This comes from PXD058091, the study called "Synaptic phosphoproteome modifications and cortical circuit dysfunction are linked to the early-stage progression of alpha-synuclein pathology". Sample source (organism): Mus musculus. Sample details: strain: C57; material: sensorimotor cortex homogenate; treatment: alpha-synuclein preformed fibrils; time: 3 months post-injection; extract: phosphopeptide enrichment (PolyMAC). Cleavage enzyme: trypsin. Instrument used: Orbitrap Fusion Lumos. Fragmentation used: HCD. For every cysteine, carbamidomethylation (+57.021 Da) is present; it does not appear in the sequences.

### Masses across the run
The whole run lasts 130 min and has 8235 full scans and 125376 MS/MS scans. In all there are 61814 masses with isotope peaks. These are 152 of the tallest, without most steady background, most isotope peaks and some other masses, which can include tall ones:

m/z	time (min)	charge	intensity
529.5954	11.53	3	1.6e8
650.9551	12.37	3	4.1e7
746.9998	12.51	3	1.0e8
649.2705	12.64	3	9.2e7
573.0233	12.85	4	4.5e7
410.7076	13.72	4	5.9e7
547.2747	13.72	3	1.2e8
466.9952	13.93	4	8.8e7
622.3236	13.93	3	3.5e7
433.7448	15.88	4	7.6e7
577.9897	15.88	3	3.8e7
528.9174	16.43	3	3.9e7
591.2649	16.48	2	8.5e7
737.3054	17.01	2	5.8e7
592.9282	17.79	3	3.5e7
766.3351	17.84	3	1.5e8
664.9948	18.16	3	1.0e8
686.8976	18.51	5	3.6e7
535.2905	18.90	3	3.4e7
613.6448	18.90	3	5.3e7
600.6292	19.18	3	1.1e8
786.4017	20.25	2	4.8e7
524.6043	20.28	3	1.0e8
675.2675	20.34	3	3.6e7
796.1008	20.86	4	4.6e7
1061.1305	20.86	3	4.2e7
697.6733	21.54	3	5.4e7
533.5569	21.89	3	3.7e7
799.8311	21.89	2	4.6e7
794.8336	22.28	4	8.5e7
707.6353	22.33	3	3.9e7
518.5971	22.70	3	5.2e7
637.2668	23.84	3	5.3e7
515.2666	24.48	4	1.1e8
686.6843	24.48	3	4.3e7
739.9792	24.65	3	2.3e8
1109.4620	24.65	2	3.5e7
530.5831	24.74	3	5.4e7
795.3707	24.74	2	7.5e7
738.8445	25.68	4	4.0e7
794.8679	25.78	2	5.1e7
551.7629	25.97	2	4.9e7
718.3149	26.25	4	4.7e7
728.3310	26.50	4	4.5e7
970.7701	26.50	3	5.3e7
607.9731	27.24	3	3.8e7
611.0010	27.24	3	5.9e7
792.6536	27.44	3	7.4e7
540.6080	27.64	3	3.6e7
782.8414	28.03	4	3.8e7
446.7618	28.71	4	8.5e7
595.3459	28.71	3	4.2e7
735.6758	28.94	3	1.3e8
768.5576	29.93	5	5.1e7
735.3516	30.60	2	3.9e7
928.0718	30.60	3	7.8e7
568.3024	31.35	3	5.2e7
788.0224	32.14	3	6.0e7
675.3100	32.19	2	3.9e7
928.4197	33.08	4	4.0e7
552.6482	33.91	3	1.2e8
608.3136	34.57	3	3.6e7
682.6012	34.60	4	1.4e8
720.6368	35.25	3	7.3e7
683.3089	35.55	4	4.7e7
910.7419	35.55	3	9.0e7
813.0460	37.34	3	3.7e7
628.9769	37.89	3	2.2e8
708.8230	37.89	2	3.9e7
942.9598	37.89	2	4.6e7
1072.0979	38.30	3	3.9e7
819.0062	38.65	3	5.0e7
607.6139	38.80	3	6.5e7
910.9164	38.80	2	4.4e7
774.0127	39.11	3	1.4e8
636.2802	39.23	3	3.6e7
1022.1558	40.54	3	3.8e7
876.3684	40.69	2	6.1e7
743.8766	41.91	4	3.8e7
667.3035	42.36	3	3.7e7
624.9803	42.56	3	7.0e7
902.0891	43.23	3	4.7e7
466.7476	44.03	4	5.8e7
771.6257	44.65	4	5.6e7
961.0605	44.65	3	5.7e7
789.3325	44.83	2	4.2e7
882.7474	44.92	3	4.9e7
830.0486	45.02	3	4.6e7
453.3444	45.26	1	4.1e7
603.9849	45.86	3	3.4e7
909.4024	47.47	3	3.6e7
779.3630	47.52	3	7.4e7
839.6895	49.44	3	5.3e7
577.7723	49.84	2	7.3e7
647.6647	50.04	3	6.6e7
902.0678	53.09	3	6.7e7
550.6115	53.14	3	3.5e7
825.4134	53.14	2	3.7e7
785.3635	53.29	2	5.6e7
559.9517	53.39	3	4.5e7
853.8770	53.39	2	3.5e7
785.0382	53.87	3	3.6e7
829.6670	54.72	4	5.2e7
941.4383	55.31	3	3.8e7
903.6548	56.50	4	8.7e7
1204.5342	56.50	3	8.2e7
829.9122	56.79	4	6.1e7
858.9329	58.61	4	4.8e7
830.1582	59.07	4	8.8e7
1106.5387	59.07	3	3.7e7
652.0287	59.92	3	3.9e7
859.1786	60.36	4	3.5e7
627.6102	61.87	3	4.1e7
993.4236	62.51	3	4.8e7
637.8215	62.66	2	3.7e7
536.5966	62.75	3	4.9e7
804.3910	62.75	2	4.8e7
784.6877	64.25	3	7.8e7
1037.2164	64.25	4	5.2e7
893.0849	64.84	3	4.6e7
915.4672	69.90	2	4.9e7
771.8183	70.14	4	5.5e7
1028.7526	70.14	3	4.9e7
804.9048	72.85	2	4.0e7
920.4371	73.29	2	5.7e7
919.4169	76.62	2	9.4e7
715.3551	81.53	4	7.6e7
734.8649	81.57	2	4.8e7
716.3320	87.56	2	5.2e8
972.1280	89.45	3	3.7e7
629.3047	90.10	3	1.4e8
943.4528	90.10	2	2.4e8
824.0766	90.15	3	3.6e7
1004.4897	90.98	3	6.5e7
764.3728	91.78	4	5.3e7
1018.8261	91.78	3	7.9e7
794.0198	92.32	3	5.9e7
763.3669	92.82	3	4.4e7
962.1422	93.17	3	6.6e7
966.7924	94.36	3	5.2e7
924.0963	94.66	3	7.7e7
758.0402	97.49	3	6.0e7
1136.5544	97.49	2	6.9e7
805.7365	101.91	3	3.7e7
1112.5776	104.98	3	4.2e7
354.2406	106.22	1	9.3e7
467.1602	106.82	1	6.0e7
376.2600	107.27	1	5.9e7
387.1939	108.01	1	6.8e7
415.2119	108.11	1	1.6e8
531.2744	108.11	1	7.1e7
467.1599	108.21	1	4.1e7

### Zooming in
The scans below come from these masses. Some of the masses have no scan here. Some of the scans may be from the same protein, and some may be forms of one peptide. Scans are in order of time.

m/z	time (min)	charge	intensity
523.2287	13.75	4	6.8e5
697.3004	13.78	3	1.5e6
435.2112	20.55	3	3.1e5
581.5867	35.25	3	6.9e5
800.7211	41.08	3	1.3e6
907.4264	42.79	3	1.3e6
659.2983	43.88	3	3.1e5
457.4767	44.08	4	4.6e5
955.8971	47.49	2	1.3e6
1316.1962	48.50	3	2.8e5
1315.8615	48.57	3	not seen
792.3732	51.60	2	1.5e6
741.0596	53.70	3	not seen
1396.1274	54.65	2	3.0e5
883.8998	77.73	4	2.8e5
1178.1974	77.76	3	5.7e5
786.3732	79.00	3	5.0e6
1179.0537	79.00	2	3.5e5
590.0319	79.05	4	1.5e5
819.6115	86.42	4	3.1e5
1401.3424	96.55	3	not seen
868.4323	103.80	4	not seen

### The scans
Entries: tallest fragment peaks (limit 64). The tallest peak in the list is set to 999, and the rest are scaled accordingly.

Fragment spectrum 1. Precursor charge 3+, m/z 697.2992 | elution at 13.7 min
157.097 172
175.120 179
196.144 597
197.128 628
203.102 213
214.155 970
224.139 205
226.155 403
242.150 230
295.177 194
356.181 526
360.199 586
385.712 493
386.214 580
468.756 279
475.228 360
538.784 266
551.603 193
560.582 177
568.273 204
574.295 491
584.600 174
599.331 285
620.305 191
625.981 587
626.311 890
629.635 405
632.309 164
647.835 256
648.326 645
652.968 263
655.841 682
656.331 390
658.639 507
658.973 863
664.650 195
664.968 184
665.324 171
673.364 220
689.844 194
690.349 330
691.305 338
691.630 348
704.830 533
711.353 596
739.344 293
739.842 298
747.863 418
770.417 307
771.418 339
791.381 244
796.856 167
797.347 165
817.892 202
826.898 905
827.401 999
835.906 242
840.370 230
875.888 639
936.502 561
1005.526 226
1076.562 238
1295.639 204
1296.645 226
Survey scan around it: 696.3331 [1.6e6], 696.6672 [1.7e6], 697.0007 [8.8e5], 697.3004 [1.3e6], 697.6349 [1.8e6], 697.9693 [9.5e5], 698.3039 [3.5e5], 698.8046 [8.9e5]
Assigned peaks: 175.120 (y_1), 214.155 (a_2), 224.139 (b_2-18), 242.150 (b_2), 295.177 (b_3-18), 356.181 (y_6^2), 360.199 (y_3), 468.756 (y_8^2), 475.228 (y_4), 538.784 (y_10-98^2), 574.295 (y_5), 655.841 (y_12-98^2), 691.630 (parent-17^3), 704.830 (y_12^2), 711.353 (y_6), 739.344 (y_13-98^2), 739.842 (y_13-98^2 iso1), 796.856 (y_14-98^2), 840.370 (y_15-98^2), 875.888 (y_16-98^2), 936.502 (y_8), 1005.526 (y_9-98), 1076.562 (y_10-98)
Possible identities:
* QIASDS(ph)PHAS(ph)PKHVDANR (prob. 99%)
From: Protein TANC2 (Tanc2, A2A690)

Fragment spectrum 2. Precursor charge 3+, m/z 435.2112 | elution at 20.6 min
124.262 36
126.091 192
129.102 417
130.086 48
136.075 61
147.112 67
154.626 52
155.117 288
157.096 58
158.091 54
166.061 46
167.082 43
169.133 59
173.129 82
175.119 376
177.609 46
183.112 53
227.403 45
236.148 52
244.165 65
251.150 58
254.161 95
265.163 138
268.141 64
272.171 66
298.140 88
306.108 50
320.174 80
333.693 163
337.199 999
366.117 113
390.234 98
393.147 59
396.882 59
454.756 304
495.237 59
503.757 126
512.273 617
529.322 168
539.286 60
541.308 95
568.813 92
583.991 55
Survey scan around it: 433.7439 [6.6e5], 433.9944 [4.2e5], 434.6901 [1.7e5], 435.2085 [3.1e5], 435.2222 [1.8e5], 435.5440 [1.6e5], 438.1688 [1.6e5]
Assigned peaks: 158.091 (y_1-17), 175.119 (y_1), 183.112 (b_2-98), 265.163 (y_4^2), 298.140 (b_3-98), 333.693 (y_5^2), 390.234 (y_6^2), 454.756 (y_7^2), 503.757 (y_8-17^2), 512.273 (y_8^2), 529.322 (y_4), 568.813 (y_9^2)
Possible identities:
* S(ph)LDEIHPTRR (prob. 99%)
From: Regulating synaptic membrane exocytosis protein 1 (Rims1, Q99NE5)

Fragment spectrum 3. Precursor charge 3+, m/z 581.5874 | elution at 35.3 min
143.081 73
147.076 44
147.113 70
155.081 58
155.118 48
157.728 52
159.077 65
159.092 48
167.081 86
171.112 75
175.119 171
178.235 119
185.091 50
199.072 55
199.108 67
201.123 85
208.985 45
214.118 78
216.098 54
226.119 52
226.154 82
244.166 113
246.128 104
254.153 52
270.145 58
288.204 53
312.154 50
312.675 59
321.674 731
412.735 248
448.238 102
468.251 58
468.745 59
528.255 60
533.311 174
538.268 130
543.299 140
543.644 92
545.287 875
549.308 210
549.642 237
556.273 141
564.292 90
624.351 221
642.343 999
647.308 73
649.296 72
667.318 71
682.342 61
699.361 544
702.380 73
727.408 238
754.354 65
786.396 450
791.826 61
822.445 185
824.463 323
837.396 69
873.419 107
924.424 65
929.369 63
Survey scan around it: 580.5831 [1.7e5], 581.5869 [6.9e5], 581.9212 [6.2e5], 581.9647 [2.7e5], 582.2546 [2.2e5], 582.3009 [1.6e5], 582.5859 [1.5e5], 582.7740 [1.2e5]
Assigned peaks: 155.081 (int GP), 159.077 (b_2), 175.119 (y_1), 216.098 (int SQ), 288.204 (y_2), 321.674 (y_5^2), 448.238 (y_3), 528.255 (y_4-17), 545.287 (y_4), 556.273 (b_6-98), 642.343 (y_5), 682.342 (y_6-17), 699.361 (y_6), 786.396 (y_7), 873.419 (y_8)
Possible identities:
* ASQSS(ph)LESSSGPPCIR (prob. 40%)
* ASQS(ph)SLESSSGPPCIR (prob. 35%)
* ASQSSLES(ph)SSGPPCIR (prob. 15%)
* AS(ph)QSSLESSSGPPCIR (prob. 5%)
The peaks do not settle the modification site.
From: Regulating synaptic membrane exocytosis protein 1 (Rims1, Q99NE5)

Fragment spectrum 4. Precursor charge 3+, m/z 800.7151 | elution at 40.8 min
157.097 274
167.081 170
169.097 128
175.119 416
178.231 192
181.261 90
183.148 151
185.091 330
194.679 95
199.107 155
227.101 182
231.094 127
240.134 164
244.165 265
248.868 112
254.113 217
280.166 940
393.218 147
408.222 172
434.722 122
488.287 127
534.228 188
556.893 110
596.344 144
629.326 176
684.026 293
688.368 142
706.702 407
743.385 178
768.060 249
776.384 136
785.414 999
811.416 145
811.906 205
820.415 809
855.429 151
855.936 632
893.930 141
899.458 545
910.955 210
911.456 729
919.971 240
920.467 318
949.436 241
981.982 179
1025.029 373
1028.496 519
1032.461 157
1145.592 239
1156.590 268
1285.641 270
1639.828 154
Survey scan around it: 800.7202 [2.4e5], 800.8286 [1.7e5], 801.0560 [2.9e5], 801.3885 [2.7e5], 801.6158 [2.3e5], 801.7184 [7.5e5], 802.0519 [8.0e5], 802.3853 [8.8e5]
Assigned peaks: 157.097 (a_2), 167.081 (b_2-18), 169.097 (int AP), 175.119 (y_1), 185.091 (b_2), 199.107 (int PE-28), 227.101 (int PE), 254.113 (b_3-98), 393.218 (y_7^2), 488.287 (y_4), 688.368 (y_6), 768.060 (parent-98^3), 785.414 (y_7), 811.416 (y_14-18^2), 811.906 (y_14-17^2), 820.415 (y_14^2), 855.936 (y_15^2), 899.458 (y_8), 910.955 (y_16-18^2), 911.456 (y_16-17^2), 919.971 (y_16^2), 920.467 (y_16^2 iso1), 1025.029 (y_18^2), 1028.496 (y_9), 1156.590 (y_10), 1285.641 (y_11), 1639.828 (y_14)
Possible identities:
* SPS(ph)PLQAPEKEKENPAELAER (prob. 70%)
* S(ph)PSPLQAPEKEKENPAELAER (prob. 20%)
The peaks do not settle the modification site.
From: Protein EFR3 homolog B (Efr3b, Q6ZQ18)

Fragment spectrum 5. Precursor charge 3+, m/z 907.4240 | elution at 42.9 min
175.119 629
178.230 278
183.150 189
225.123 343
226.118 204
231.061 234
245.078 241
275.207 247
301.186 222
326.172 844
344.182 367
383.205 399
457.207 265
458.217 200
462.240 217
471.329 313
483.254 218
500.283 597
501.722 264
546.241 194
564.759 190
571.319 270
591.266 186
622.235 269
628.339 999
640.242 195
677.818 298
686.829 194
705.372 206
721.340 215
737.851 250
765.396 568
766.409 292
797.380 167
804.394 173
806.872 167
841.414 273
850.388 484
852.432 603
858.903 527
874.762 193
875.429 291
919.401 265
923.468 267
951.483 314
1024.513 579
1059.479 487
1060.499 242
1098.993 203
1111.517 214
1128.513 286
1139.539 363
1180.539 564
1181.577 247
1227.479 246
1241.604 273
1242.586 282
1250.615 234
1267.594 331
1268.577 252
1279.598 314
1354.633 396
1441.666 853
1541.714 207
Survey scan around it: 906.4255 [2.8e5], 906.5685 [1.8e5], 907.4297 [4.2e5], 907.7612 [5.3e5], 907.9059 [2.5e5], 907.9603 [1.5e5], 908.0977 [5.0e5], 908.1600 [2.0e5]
Assigned peaks: 175.119 (y_1), 226.118 (int GAP), 326.172 (int PLD), 383.205 (y_7^2), 462.240 (y_9^2), 483.254 (y_4-17), 500.283 (y_4), 546.241 (b_10-18^2), 571.319 (y_5), 622.235 (b_5-18), 628.339 (y_6), 640.242 (b_5), 677.818 (y_13^2), 721.340 (y_14^2), 765.396 (y_7), 797.380 (y_16-18^2), 850.388 (b_7), 852.432 (y_8), 874.762 (parent-98^3), 919.401 (b_8-18), 923.468 (y_9), 1024.513 (y_10), 1139.539 (y_11), 1180.539 (b_11), 1267.594 (y_12), 1279.598 (b_12), 1354.633 (y_13), 1441.666 (y_14)
Possible identities:
* SRS(ph)QTPLSTAAVSSQDTASHGAPLDR (prob. 60%)
* SRSQT(ph)PLSTAAVSSQDTASHGAPLDR (prob. 25%)
* S(ph)RSQTPLSTAAVSSQDTASHGAPLDR (prob. 15%)
The peaks do not settle the modification site.
From: Regulating synaptic membrane exocytosis protein 1 (Rims1, Q99NE5)

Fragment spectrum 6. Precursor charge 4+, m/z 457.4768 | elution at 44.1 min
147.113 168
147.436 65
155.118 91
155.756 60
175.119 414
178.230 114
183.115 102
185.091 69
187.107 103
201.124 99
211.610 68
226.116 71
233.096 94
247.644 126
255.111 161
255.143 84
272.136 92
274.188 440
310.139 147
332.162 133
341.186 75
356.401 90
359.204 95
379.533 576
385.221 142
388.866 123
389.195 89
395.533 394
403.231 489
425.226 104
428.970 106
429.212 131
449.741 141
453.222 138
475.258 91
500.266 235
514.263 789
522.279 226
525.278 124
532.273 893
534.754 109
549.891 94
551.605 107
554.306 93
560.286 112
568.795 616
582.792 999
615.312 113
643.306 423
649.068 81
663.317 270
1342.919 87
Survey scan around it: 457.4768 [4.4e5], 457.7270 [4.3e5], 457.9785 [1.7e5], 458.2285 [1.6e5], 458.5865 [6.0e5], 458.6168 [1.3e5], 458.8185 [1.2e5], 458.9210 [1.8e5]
Assigned peaks: 175.119 (y_1), 255.111 (b_2-17), 272.136 (b_2), 274.188 (y_2), 332.162 (y_5^2), 385.221 (b_3), 388.866 (b_9^3), 395.533 (y_9^3), 403.231 (y_3), 449.741 (b_7^2), 453.222 (parent-17^4), 514.263 (b_4), 522.279 (int VREH), 532.273 (y_4), 534.754 (y_8-17^2), 582.792 (b_9^2), 615.312 (a_5), 643.306 (b_5), 663.317 (y_5)
Possible identities:
* DRLEEVREHMEEVR (prob. 99%)
From: Apolipoprotein E (Apoe, P08226)

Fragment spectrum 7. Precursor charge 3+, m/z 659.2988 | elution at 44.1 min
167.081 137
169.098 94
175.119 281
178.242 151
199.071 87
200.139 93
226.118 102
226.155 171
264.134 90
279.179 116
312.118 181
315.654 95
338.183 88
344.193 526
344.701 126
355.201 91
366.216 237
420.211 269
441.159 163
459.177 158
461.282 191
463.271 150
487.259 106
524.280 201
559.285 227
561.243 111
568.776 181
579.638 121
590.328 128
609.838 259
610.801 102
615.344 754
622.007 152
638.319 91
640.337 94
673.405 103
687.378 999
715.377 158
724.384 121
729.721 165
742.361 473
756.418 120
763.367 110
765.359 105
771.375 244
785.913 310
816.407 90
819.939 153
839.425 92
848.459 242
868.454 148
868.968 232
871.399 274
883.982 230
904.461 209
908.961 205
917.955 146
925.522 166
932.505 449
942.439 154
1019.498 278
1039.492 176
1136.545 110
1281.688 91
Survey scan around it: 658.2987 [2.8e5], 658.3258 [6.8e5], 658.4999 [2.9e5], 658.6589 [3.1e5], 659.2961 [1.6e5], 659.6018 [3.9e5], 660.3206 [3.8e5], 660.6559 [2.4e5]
Assigned peaks: 175.119 (y_1), 338.183 (y_2), 420.211 (b_8-98^2), 524.280 (y_4), 568.776 (y_10^2), 742.361 (y_6), 839.425 (b_8-98), 871.399 (y_7), 942.439 (y_8), 1039.492 (y_9), 1136.545 (y_10)
Possible identities:
* GPQYRAS(ph)PPAESMSVYR (prob. 98%)
From: Protein TANC2 (Tanc2, A2A690)

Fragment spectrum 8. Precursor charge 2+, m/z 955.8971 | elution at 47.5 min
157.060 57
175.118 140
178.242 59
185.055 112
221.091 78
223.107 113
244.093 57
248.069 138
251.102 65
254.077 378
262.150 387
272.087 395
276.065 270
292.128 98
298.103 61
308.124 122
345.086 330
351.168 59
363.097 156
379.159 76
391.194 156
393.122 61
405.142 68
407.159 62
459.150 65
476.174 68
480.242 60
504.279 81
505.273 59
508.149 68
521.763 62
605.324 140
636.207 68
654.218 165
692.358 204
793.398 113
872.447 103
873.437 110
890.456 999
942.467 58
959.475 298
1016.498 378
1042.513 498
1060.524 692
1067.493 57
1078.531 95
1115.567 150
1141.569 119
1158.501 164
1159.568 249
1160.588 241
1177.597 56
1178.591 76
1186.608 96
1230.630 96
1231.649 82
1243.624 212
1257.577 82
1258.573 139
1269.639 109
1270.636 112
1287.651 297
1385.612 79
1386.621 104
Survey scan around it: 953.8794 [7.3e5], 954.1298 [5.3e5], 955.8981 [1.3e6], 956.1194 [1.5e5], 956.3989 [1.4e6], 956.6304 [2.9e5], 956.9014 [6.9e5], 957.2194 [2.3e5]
Assigned peaks: 175.118 (y_1), 221.091 (int YG), 223.107 (int SY-28), 248.069 (a_2), 251.102 (int SY), 262.150 (y_2), 276.065 (b_2), 292.128 (int YGA), 308.124 (int SYG), 345.086 (b_3-18), 363.097 (b_3), 379.159 (int SYGA), 391.194 (y_3), 480.242 (y_9-98^2), 504.279 (y_4), 508.149 (b_4-18), 605.324 (y_5), 636.207 (b_6-18), 654.218 (b_6), 692.358 (y_6), 793.398 (y_7), 872.447 (y_8-18), 873.437 (y_8-17), 890.456 (y_8), 959.475 (y_9-98), 1060.524 (y_10-98), 1158.501 (y_10), 1230.630 (y_12-98), 1257.577 (y_11), 1287.651 (y_13-98)
Possible identities:
* DCSYGAVTS(ph)PTSTLESR (prob. 99%)
From: Protein TANC2 (Tanc2, A2A690)

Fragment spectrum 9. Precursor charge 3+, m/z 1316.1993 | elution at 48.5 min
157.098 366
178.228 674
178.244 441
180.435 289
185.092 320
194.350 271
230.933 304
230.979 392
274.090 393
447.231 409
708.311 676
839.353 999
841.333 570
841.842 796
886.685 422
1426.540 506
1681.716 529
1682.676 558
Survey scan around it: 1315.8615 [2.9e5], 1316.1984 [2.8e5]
Assigned peaks: 157.098 (a_2), 185.092 (b_2), 447.231 (y_4), 708.311 (y_6), 839.353 (y_7), 841.333 (y_15^2), 841.842 (y_15^2 iso1), 1426.540 (y_12)
Possible identities:
* SPPASAGSTEEPTGSGEAADAS(ph)PEPSADEDDLMTCSNAR isolated at M+2 (prob. 20%)
* SPPAS(ph)AGSTEEPTGSGEAADASPEPSADEDDLMTCSNAR isolated at M+2 (prob. 10%)
* SPPASAGS(ph)TEEPTGSGEAADASPEPSADEDDLMTCSNAR isolated at M+2 (prob. 10%)
* SPPASAGST(ph)EEPTGSGEAADASPEPSADEDDLMTCSNAR isolated at M+2 (prob. 5%)
The peaks do not settle the modification site.
From: Apical junction component 1 homolog (Ajm1, A2AJA9), if the peptide is right

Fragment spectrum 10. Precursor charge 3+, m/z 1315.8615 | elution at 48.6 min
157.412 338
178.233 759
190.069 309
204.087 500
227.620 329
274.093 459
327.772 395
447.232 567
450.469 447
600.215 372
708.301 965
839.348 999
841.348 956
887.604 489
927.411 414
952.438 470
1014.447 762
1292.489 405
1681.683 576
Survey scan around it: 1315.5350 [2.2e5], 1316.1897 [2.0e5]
Assigned peaks: 447.232 (y_4), 708.301 (y_6), 839.348 (y_7), 841.348 (y_15^2), 952.438 (y_8), 1014.447 (b_11), 1681.683 (y_15)
Possible identities:
* SPPASAGSTEEPTGSGEAADAS(ph)PEPSADEDDLMTCSNAR isolated at M+1 (prob. 40%)
* SPPASAGSTEEPTGS(ph)GEAADASPEPSADEDDLMTCSNAR isolated at M+1 (prob. 10%)
* SPPASAGSTEEPT(ph)GSGEAADASPEPSADEDDLMTCSNAR isolated at M+1 (prob. 5%)
The peaks do not settle the modification site.
From: Apical junction component 1 homolog (Ajm1, A2AJA9), if the peptide is right

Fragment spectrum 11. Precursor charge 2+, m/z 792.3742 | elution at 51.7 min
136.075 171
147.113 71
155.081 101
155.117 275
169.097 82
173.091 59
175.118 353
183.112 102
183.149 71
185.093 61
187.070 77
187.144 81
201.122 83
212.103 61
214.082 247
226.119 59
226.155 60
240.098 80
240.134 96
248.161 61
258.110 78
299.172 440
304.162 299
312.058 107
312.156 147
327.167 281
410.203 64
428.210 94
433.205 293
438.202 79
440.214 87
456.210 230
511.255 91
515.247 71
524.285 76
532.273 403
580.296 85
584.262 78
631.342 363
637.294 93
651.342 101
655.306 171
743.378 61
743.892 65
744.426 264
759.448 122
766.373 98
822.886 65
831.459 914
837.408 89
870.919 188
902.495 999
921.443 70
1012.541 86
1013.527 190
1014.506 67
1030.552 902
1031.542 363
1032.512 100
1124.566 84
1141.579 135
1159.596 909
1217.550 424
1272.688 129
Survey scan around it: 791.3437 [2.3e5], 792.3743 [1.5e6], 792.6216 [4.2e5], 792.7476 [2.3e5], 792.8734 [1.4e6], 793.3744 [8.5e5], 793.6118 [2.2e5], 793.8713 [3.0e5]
Assigned peaks: 175.118 (y_1), 183.112 (int SL-18), 201.122 (int SL), 214.082 (b_3-98), 240.098 (int EQ-18), 258.110 (int EQ), 304.162 (y_2), 312.058 (b_3), 327.167 (b_4-98), 433.205 (y_3), 456.210 (b_5-98), 515.247 (y_4-17), 532.273 (y_4), 584.262 (b_6-98), 631.342 (y_5), 655.306 (b_7-98), 743.378 (parent-98^2), 744.426 (y_6), 831.459 (y_7), 902.495 (y_8), 1012.541 (y_9-18), 1013.527 (y_9-17), 1030.552 (y_9), 1141.579 (y_10-18), 1159.596 (y_10), 1272.688 (y_11)
Possible identities:
* SGS(ph)IEQASLVVEER (prob. 75%)
* S(ph)GSIEQASLVVEER (prob. 25%)
The peaks do not settle the modification site.
From: Regulating synaptic membrane exocytosis protein 1 (Rims1, Q99NE5)

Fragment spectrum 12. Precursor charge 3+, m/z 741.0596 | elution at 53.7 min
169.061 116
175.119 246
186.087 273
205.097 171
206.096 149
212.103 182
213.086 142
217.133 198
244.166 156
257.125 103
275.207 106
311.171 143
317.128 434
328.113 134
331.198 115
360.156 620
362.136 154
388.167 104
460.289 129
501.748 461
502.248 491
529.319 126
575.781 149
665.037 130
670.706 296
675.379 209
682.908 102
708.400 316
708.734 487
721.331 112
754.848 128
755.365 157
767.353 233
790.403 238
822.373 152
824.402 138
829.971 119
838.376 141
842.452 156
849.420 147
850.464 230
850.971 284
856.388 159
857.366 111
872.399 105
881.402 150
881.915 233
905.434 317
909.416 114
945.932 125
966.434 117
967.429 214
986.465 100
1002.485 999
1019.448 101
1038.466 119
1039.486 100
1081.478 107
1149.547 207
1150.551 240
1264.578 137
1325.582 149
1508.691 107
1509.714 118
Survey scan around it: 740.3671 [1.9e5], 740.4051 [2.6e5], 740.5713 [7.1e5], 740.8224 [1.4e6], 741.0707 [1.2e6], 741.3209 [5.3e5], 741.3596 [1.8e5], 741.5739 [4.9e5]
Assigned peaks: 175.119 (y_1), 529.319 (y_4), 708.400 (parent-98^3), 708.734 (parent-98^3 iso1), 850.464 (y_14-98^2), 850.971 (y_14-98^2 iso1)
Possible identities:
* LPNVPLQRS(ph)LDEIHPTRR (prob. 55%)
* LPNVPLQRSLDEIHPT(ph)RR (prob. 5%)
The peaks do not settle the modification site.
From: Regulating synaptic membrane exocytosis protein 1 (Rims1, Q99NE5), if the peptide is right

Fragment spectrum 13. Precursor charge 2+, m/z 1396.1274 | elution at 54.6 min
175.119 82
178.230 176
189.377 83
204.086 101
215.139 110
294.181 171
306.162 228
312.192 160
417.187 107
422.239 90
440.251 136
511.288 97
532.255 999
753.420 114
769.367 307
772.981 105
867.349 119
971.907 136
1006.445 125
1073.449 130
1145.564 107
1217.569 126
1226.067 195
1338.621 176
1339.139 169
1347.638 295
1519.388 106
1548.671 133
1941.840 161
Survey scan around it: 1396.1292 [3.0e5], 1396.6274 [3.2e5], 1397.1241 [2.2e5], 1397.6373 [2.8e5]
Assigned peaks: 175.119 (y_1), 215.139 (a_2), 306.162 (y_2), 312.192 (a_3), 440.251 (int PLTQ), 511.288 (int PLTQA), 532.255 (y_4), 753.420 (b_7), 769.367 (y_7-98), 867.349 (y_7), 1073.449 (y_10-98)
Possible identities:
* ELPLTQAPSAHSSITSGSCPGT(ph)PEMR (prob. 90%)
From: Protein TANC2 (Tanc2, A2A690)

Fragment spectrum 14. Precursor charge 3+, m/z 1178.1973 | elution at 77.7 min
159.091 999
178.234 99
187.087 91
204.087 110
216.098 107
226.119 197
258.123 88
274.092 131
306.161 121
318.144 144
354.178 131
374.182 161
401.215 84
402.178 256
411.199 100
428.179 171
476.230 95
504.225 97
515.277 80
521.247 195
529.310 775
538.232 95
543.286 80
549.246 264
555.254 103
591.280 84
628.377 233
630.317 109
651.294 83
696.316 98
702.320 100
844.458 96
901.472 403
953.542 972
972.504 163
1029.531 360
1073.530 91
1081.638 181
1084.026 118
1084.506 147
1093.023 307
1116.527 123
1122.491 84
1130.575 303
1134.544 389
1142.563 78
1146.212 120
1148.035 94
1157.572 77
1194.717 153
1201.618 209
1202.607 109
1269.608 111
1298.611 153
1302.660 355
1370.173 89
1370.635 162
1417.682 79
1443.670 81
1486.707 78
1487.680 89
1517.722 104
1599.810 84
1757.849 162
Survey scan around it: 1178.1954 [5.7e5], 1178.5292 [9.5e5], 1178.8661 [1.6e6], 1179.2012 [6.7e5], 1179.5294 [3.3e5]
Assigned peaks: 159.091 (imm. W), 216.098 (b_3), 226.119 (int PQ), 258.123 (int AW), 354.178 (int PQQ), 374.182 (a_4), 402.178 (b_4), 411.199 (int GPQQ), 428.179 (int PSQD), 515.277 (y_10^2), 521.247 (a_5), 529.310 (y_4), 549.246 (b_5), 628.377 (y_5), 696.316 (b_6), 844.458 (y_7), 901.472 (y_8), 972.504 (y_9), 1029.531 (y_10), 1093.023 (y_22-98^2), 1122.491 (b_11), 1130.575 (y_11), 1201.618 (y_12), 1269.608 (y_25-98^2), 1302.660 (y_13), 1417.682 (y_14), 1443.670 (y_29-98^2), 1486.707 (y_15-98), 1599.810 (y_16-98), 1757.849 (y_18-98)
Possible identities:
* SGAWFFGSGPQQPSQDGTLS(ph)DTATGAGSEVPREK (prob. 70%)
* SGAWFFGSGPQQPS(ph)QDGTLSDTATGAGSEVPREK (prob. 15%)
* SGAWFFGSGPQQPSQDGT(ph)LSDTATGAGSEVPREK (prob. 10%)
The peaks do not settle the modification site.
From: Regulating synaptic membrane exocytosis protein 1 (Rims1, Q99NE5)

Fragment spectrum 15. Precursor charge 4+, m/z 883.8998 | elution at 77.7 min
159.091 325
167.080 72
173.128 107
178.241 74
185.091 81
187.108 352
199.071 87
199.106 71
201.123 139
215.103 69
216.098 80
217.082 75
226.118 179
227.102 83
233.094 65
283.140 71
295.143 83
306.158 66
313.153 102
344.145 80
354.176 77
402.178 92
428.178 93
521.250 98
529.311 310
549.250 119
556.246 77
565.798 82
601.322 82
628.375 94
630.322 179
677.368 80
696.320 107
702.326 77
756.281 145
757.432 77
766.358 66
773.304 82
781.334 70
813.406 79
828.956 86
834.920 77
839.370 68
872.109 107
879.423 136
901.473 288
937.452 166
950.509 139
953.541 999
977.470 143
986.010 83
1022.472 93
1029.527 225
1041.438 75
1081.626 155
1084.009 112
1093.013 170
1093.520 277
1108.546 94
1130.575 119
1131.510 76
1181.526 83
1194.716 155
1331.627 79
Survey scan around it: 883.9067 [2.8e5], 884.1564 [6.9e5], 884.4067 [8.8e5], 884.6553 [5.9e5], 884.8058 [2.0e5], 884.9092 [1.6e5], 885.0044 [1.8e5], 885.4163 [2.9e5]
Assigned peaks: 159.091 (imm. W), 216.098 (b_3), 283.140 (int GPQ), 295.143 (int QPS-18), 313.153 (int QPS), 354.176 (int PQQ), 402.178 (b_4), 428.178 (int PSQD), 521.250 (a_5), 529.311 (y_4), 549.250 (b_5), 565.798 (y_11^2), 601.322 (y_12^2), 628.375 (y_5), 696.320 (b_6), 757.432 (y_6), 879.423 (y_18-98^2), 901.473 (y_8), 1029.527 (y_10), 1041.438 (y_20-17^2), 1093.013 (y_22-98^2), 1093.520 (y_22-98^2 iso1), 1130.575 (y_11)
Possible identities:
* SGAWFFGSGPQQPSQDGTLS(ph)DTATGAGSEVPREK (prob. 35%)
* SGAWFFGSGPQQPS(ph)QDGTLSDTATGAGSEVPREK (prob. 20%)
* SGAWFFGSGPQQPSQDGT(ph)LSDTATGAGSEVPREK (prob. 20%)
* SGAWFFGSGPQQPSQDGTLSDT(ph)ATGAGSEVPREK (prob. 5%)
The peaks do not settle the modification site.
From: Regulating synaptic membrane exocytosis protein 1 (Rims1, Q99NE5)

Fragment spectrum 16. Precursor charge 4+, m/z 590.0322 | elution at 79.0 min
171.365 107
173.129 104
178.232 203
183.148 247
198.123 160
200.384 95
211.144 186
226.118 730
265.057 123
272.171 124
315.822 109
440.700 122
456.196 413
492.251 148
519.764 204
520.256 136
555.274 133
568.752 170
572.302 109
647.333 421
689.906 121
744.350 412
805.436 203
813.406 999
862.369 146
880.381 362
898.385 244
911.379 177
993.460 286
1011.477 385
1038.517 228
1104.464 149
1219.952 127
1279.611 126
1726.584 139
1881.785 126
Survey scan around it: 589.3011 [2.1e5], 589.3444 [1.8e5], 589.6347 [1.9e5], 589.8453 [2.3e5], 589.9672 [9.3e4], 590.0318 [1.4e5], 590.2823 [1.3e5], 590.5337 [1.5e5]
Assigned peaks: 183.148 (int LP-28), 198.123 (int PQ-28), 211.144 (int LP), 226.118 (int PQ), 265.057 (int PS(ph)), 272.171 (y_2), 456.196 (y_7^2), 519.764 (y_9-98^2), 568.752 (y_9^2), 647.333 (y_5), 813.406 (y_7-98), 880.381 (b_8-18), 898.385 (b_8), 911.379 (y_7), 993.460 (b_9-18), 1011.477 (b_9), 1038.517 (y_9-98)
Possible identities:
* LQTHDESSLPLPQPS(ph)PFMPR (prob. 90%)
From: Regulating synaptic membrane exocytosis protein 1 (Rims1, Q99NE5)

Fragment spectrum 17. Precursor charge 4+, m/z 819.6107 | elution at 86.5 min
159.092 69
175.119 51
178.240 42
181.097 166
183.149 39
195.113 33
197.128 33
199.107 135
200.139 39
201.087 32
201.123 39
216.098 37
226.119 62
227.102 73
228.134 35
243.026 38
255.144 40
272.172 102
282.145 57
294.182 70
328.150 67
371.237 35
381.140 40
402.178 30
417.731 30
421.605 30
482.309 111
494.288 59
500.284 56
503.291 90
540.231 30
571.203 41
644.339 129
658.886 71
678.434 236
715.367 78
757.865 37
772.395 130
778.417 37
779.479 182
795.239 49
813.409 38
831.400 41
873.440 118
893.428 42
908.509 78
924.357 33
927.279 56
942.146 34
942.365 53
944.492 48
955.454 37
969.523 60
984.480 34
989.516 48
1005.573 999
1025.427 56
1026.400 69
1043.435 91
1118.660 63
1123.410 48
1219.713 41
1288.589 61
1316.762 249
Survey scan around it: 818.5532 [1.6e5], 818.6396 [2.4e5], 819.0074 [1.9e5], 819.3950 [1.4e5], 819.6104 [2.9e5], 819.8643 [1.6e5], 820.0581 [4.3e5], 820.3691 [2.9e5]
Assigned peaks: 159.092 (imm. W), 175.119 (y_1), 216.098 (b_3), 255.144 (y_2-17), 272.172 (y_2), 371.237 (y_3), 402.178 (b_4), 500.284 (y_4), 644.339 (y_6), 715.367 (y_7), 772.395 (y_8), 873.440 (y_9), 944.492 (y_10)
Possible identities:
* SGAWFFGS(ph)GPQQPSQDGTLSDTATGAGSEVPR (prob. 25%)
* SGAWFFGSGPQQPSQDGTLS(ph)DTATGAGSEVPR (prob. 20%)
* SGAWFFGSGPQQPS(ph)QDGTLSDTATGAGSEVPR (prob. 20%)
* SGAWFFGSGPQQPSQDGT(ph)LSDTATGAGSEVPR (prob. 15%)
The peaks do not settle the modification site.
From: Regulating synaptic membrane exocytosis protein 1 (Rims1, Q99NE5), if the peptide is right

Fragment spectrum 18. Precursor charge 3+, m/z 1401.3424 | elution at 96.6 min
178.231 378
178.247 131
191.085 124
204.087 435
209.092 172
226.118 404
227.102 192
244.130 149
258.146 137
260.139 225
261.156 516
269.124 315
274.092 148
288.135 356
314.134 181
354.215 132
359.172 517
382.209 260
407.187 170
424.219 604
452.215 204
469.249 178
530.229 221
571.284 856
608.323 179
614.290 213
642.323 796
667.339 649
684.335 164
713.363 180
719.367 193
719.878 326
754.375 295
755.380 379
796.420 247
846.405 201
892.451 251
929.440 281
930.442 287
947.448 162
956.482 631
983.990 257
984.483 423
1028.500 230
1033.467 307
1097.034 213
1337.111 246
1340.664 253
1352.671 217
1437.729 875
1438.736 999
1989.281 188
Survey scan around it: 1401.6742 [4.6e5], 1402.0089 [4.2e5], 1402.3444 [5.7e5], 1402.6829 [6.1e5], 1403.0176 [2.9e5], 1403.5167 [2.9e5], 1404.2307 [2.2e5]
Assigned peaks: 209.092 (int PE-18), 226.118 (int PQ), 227.102 (int PE), 244.130 (y_2-17), 258.146 (int AVS), 260.139 (a_2), 261.156 (y_2), 269.124 (int PGN), 288.135 (b_2), 314.134 (int PES), 359.172 (b_3), 382.209 (int PGNL), 407.187 (y_3-17), 424.219 (y_3), 452.215 (int PQPE), 571.284 (y_4), 614.290 (b_6-18), 642.323 (y_5), 713.363 (b_7-18), 719.367 (y_13^2), 754.375 (y_14-17^2), 846.405 (b_8), 929.440 (b_9-18), 930.442 (b_9-18 iso1), 947.448 (b_9), 956.482 (y_8), 983.990 (y_18-18^2), 984.483 (y_18-17^2), 1028.500 (b_10-18), 1097.034 (y_20-17^2), 1340.664 (y_12), 1437.729 (y_13), 1438.736 (y_27^2)
Possible identities:
* TWAVSSVDTVLS(ph)PTSPGNLPQPESFSPPSSISNIAFYNK (prob. 40%)
* TWAVSSVDTVLSPTSPGNLPQPESFS(ph)PPSSISNIAFYNK (prob. 25%)
* TWAVSSVDTVLSPTS(ph)PGNLPQPESFSPPSSISNIAFYNK (prob. 10%)
* TWAVSSVDTVLSPTSPGNLPQPES(ph)FSPPSSISNIAFYNK (prob. 10%)
The peaks do not settle the modification site.
From: Protein TANC2 (Tanc2, A2A690)

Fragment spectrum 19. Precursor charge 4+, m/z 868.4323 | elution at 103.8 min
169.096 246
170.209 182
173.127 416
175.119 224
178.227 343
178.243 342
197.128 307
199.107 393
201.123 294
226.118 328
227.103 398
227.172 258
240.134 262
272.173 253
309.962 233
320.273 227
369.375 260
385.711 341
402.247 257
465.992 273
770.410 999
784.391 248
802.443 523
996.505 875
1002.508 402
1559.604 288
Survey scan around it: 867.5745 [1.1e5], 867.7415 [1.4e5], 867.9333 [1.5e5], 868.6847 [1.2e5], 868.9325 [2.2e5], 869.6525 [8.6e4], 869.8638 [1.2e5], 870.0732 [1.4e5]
Assigned peaks: 173.127 (a_2), 175.119 (y_1), 201.123 (b_2), 240.134 (int PAA), 385.711 (y_8^2), 402.247 (y_4), 770.410 (y_8), 996.505 (y_10)
Possible identities:
* SLEQLDELITDLVIDSRS(ph)PAQAPEPAAEGLGR (prob. 35%)
* SLEQLDELITDLVIDS(ph)RSPAQAPEPAAEGLGR (prob. 15%)
* SLEQLDELIT(ph)DLVIDSRSPAQAPEPAAEGLGR (prob. 5%)
The peaks do not settle the modification site.
From: Apical junction component 1 homolog (Ajm1, A2AJA9), if the peptide is right

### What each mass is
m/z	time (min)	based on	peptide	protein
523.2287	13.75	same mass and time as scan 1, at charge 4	QIASDS(ph)PHAS(ph)PKHVDANR	Tanc2
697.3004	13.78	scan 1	QIASDS(ph)PHAS(ph)PKHVDANR	Tanc2
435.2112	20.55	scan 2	S(ph)LDEIHPTRR	Rims1
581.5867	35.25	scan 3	ASQSS(ph)LESSSGPPCIR (site uncertain)	Rims1
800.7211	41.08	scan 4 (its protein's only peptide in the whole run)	SPS(ph)PLQAPEKEKENPAELAER (site uncertain)	Efr3b (rests on one peptide)
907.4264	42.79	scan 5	SRS(ph)QTPLSTAAVSSQDTASHGAPLDR (site uncertain)	Rims1
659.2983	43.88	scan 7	GPQYRAS(ph)PPAESMSVYR	Tanc2
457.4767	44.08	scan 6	DRLEEVREHMEEVR	Apoe
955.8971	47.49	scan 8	DCSYGAVTS(ph)PTSTLESR	Tanc2
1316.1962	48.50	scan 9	SPPASAGSTEEPTGSGEAADAS(ph)PEPSADEDDLMTCSNAR isolated at M+2 (only a guess)	Ajm1, if the peptide is right
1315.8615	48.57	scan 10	SPPASAGSTEEPTGSGEAADAS(ph)PEPSADEDDLMTCSNAR isolated at M+1 (only a guess)	Ajm1, if the peptide is right
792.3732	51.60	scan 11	SGS(ph)IEQASLVVEER (site uncertain)	Rims1
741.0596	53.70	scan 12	LPNVPLQRS(ph)LDEIHPTRR (uncertain)	Rims1, if the peptide is right
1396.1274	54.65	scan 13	ELPLTQAPSAHSSITSGSCPGT(ph)PEMR	Tanc2
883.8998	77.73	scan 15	SGAWFFGSGPQQPSQDGTLS(ph)DTATGAGSEVPREK (site uncertain)	Rims1
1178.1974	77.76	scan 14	SGAWFFGSGPQQPSQDGTLS(ph)DTATGAGSEVPREK (site uncertain)	Rims1
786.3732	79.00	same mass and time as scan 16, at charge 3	LQTHDESSLPLPQPS(ph)PFMPR	Rims1
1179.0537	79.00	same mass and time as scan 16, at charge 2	LQTHDESSLPLPQPS(ph)PFMPR	Rims1
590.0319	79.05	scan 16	LQTHDESSLPLPQPS(ph)PFMPR	Rims1
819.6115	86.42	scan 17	SGAWFFGS(ph)GPQQPSQDGTLSDTATGAGSEVPR (only a guess)	Rims1, if the peptide is right
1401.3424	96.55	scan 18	TWAVSSVDTVLS(ph)PTSPGNLPQPESFSPPSSISNIAFYNK (site uncertain)	Tanc2
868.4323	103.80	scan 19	SLEQLDELITDLVIDSRS(ph)PAQAPEPAAEGLGR (only a guess)	Ajm1, if the peptide is right

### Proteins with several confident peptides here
- Scans 1, 7, 8, 13 and 18: 5 peptides of Protein TANC2 (Tanc2, A2A690). These scans cover residues 161-177, 395-438, 1543-1559 and 1871-1909 of its 1994 residues.
- Scans 2, 3, 5, 11, 14, 15 and 16: 6 peptides of Regulating synaptic membrane exocytosis protein 1 (Rims1, Q99NE5). These scans cover residues 198-231, 239-264, 702-721, 812-821, 1049-1062 and 1447-1462 of its 1463 residues. Scans 12 and 17 may belong here too.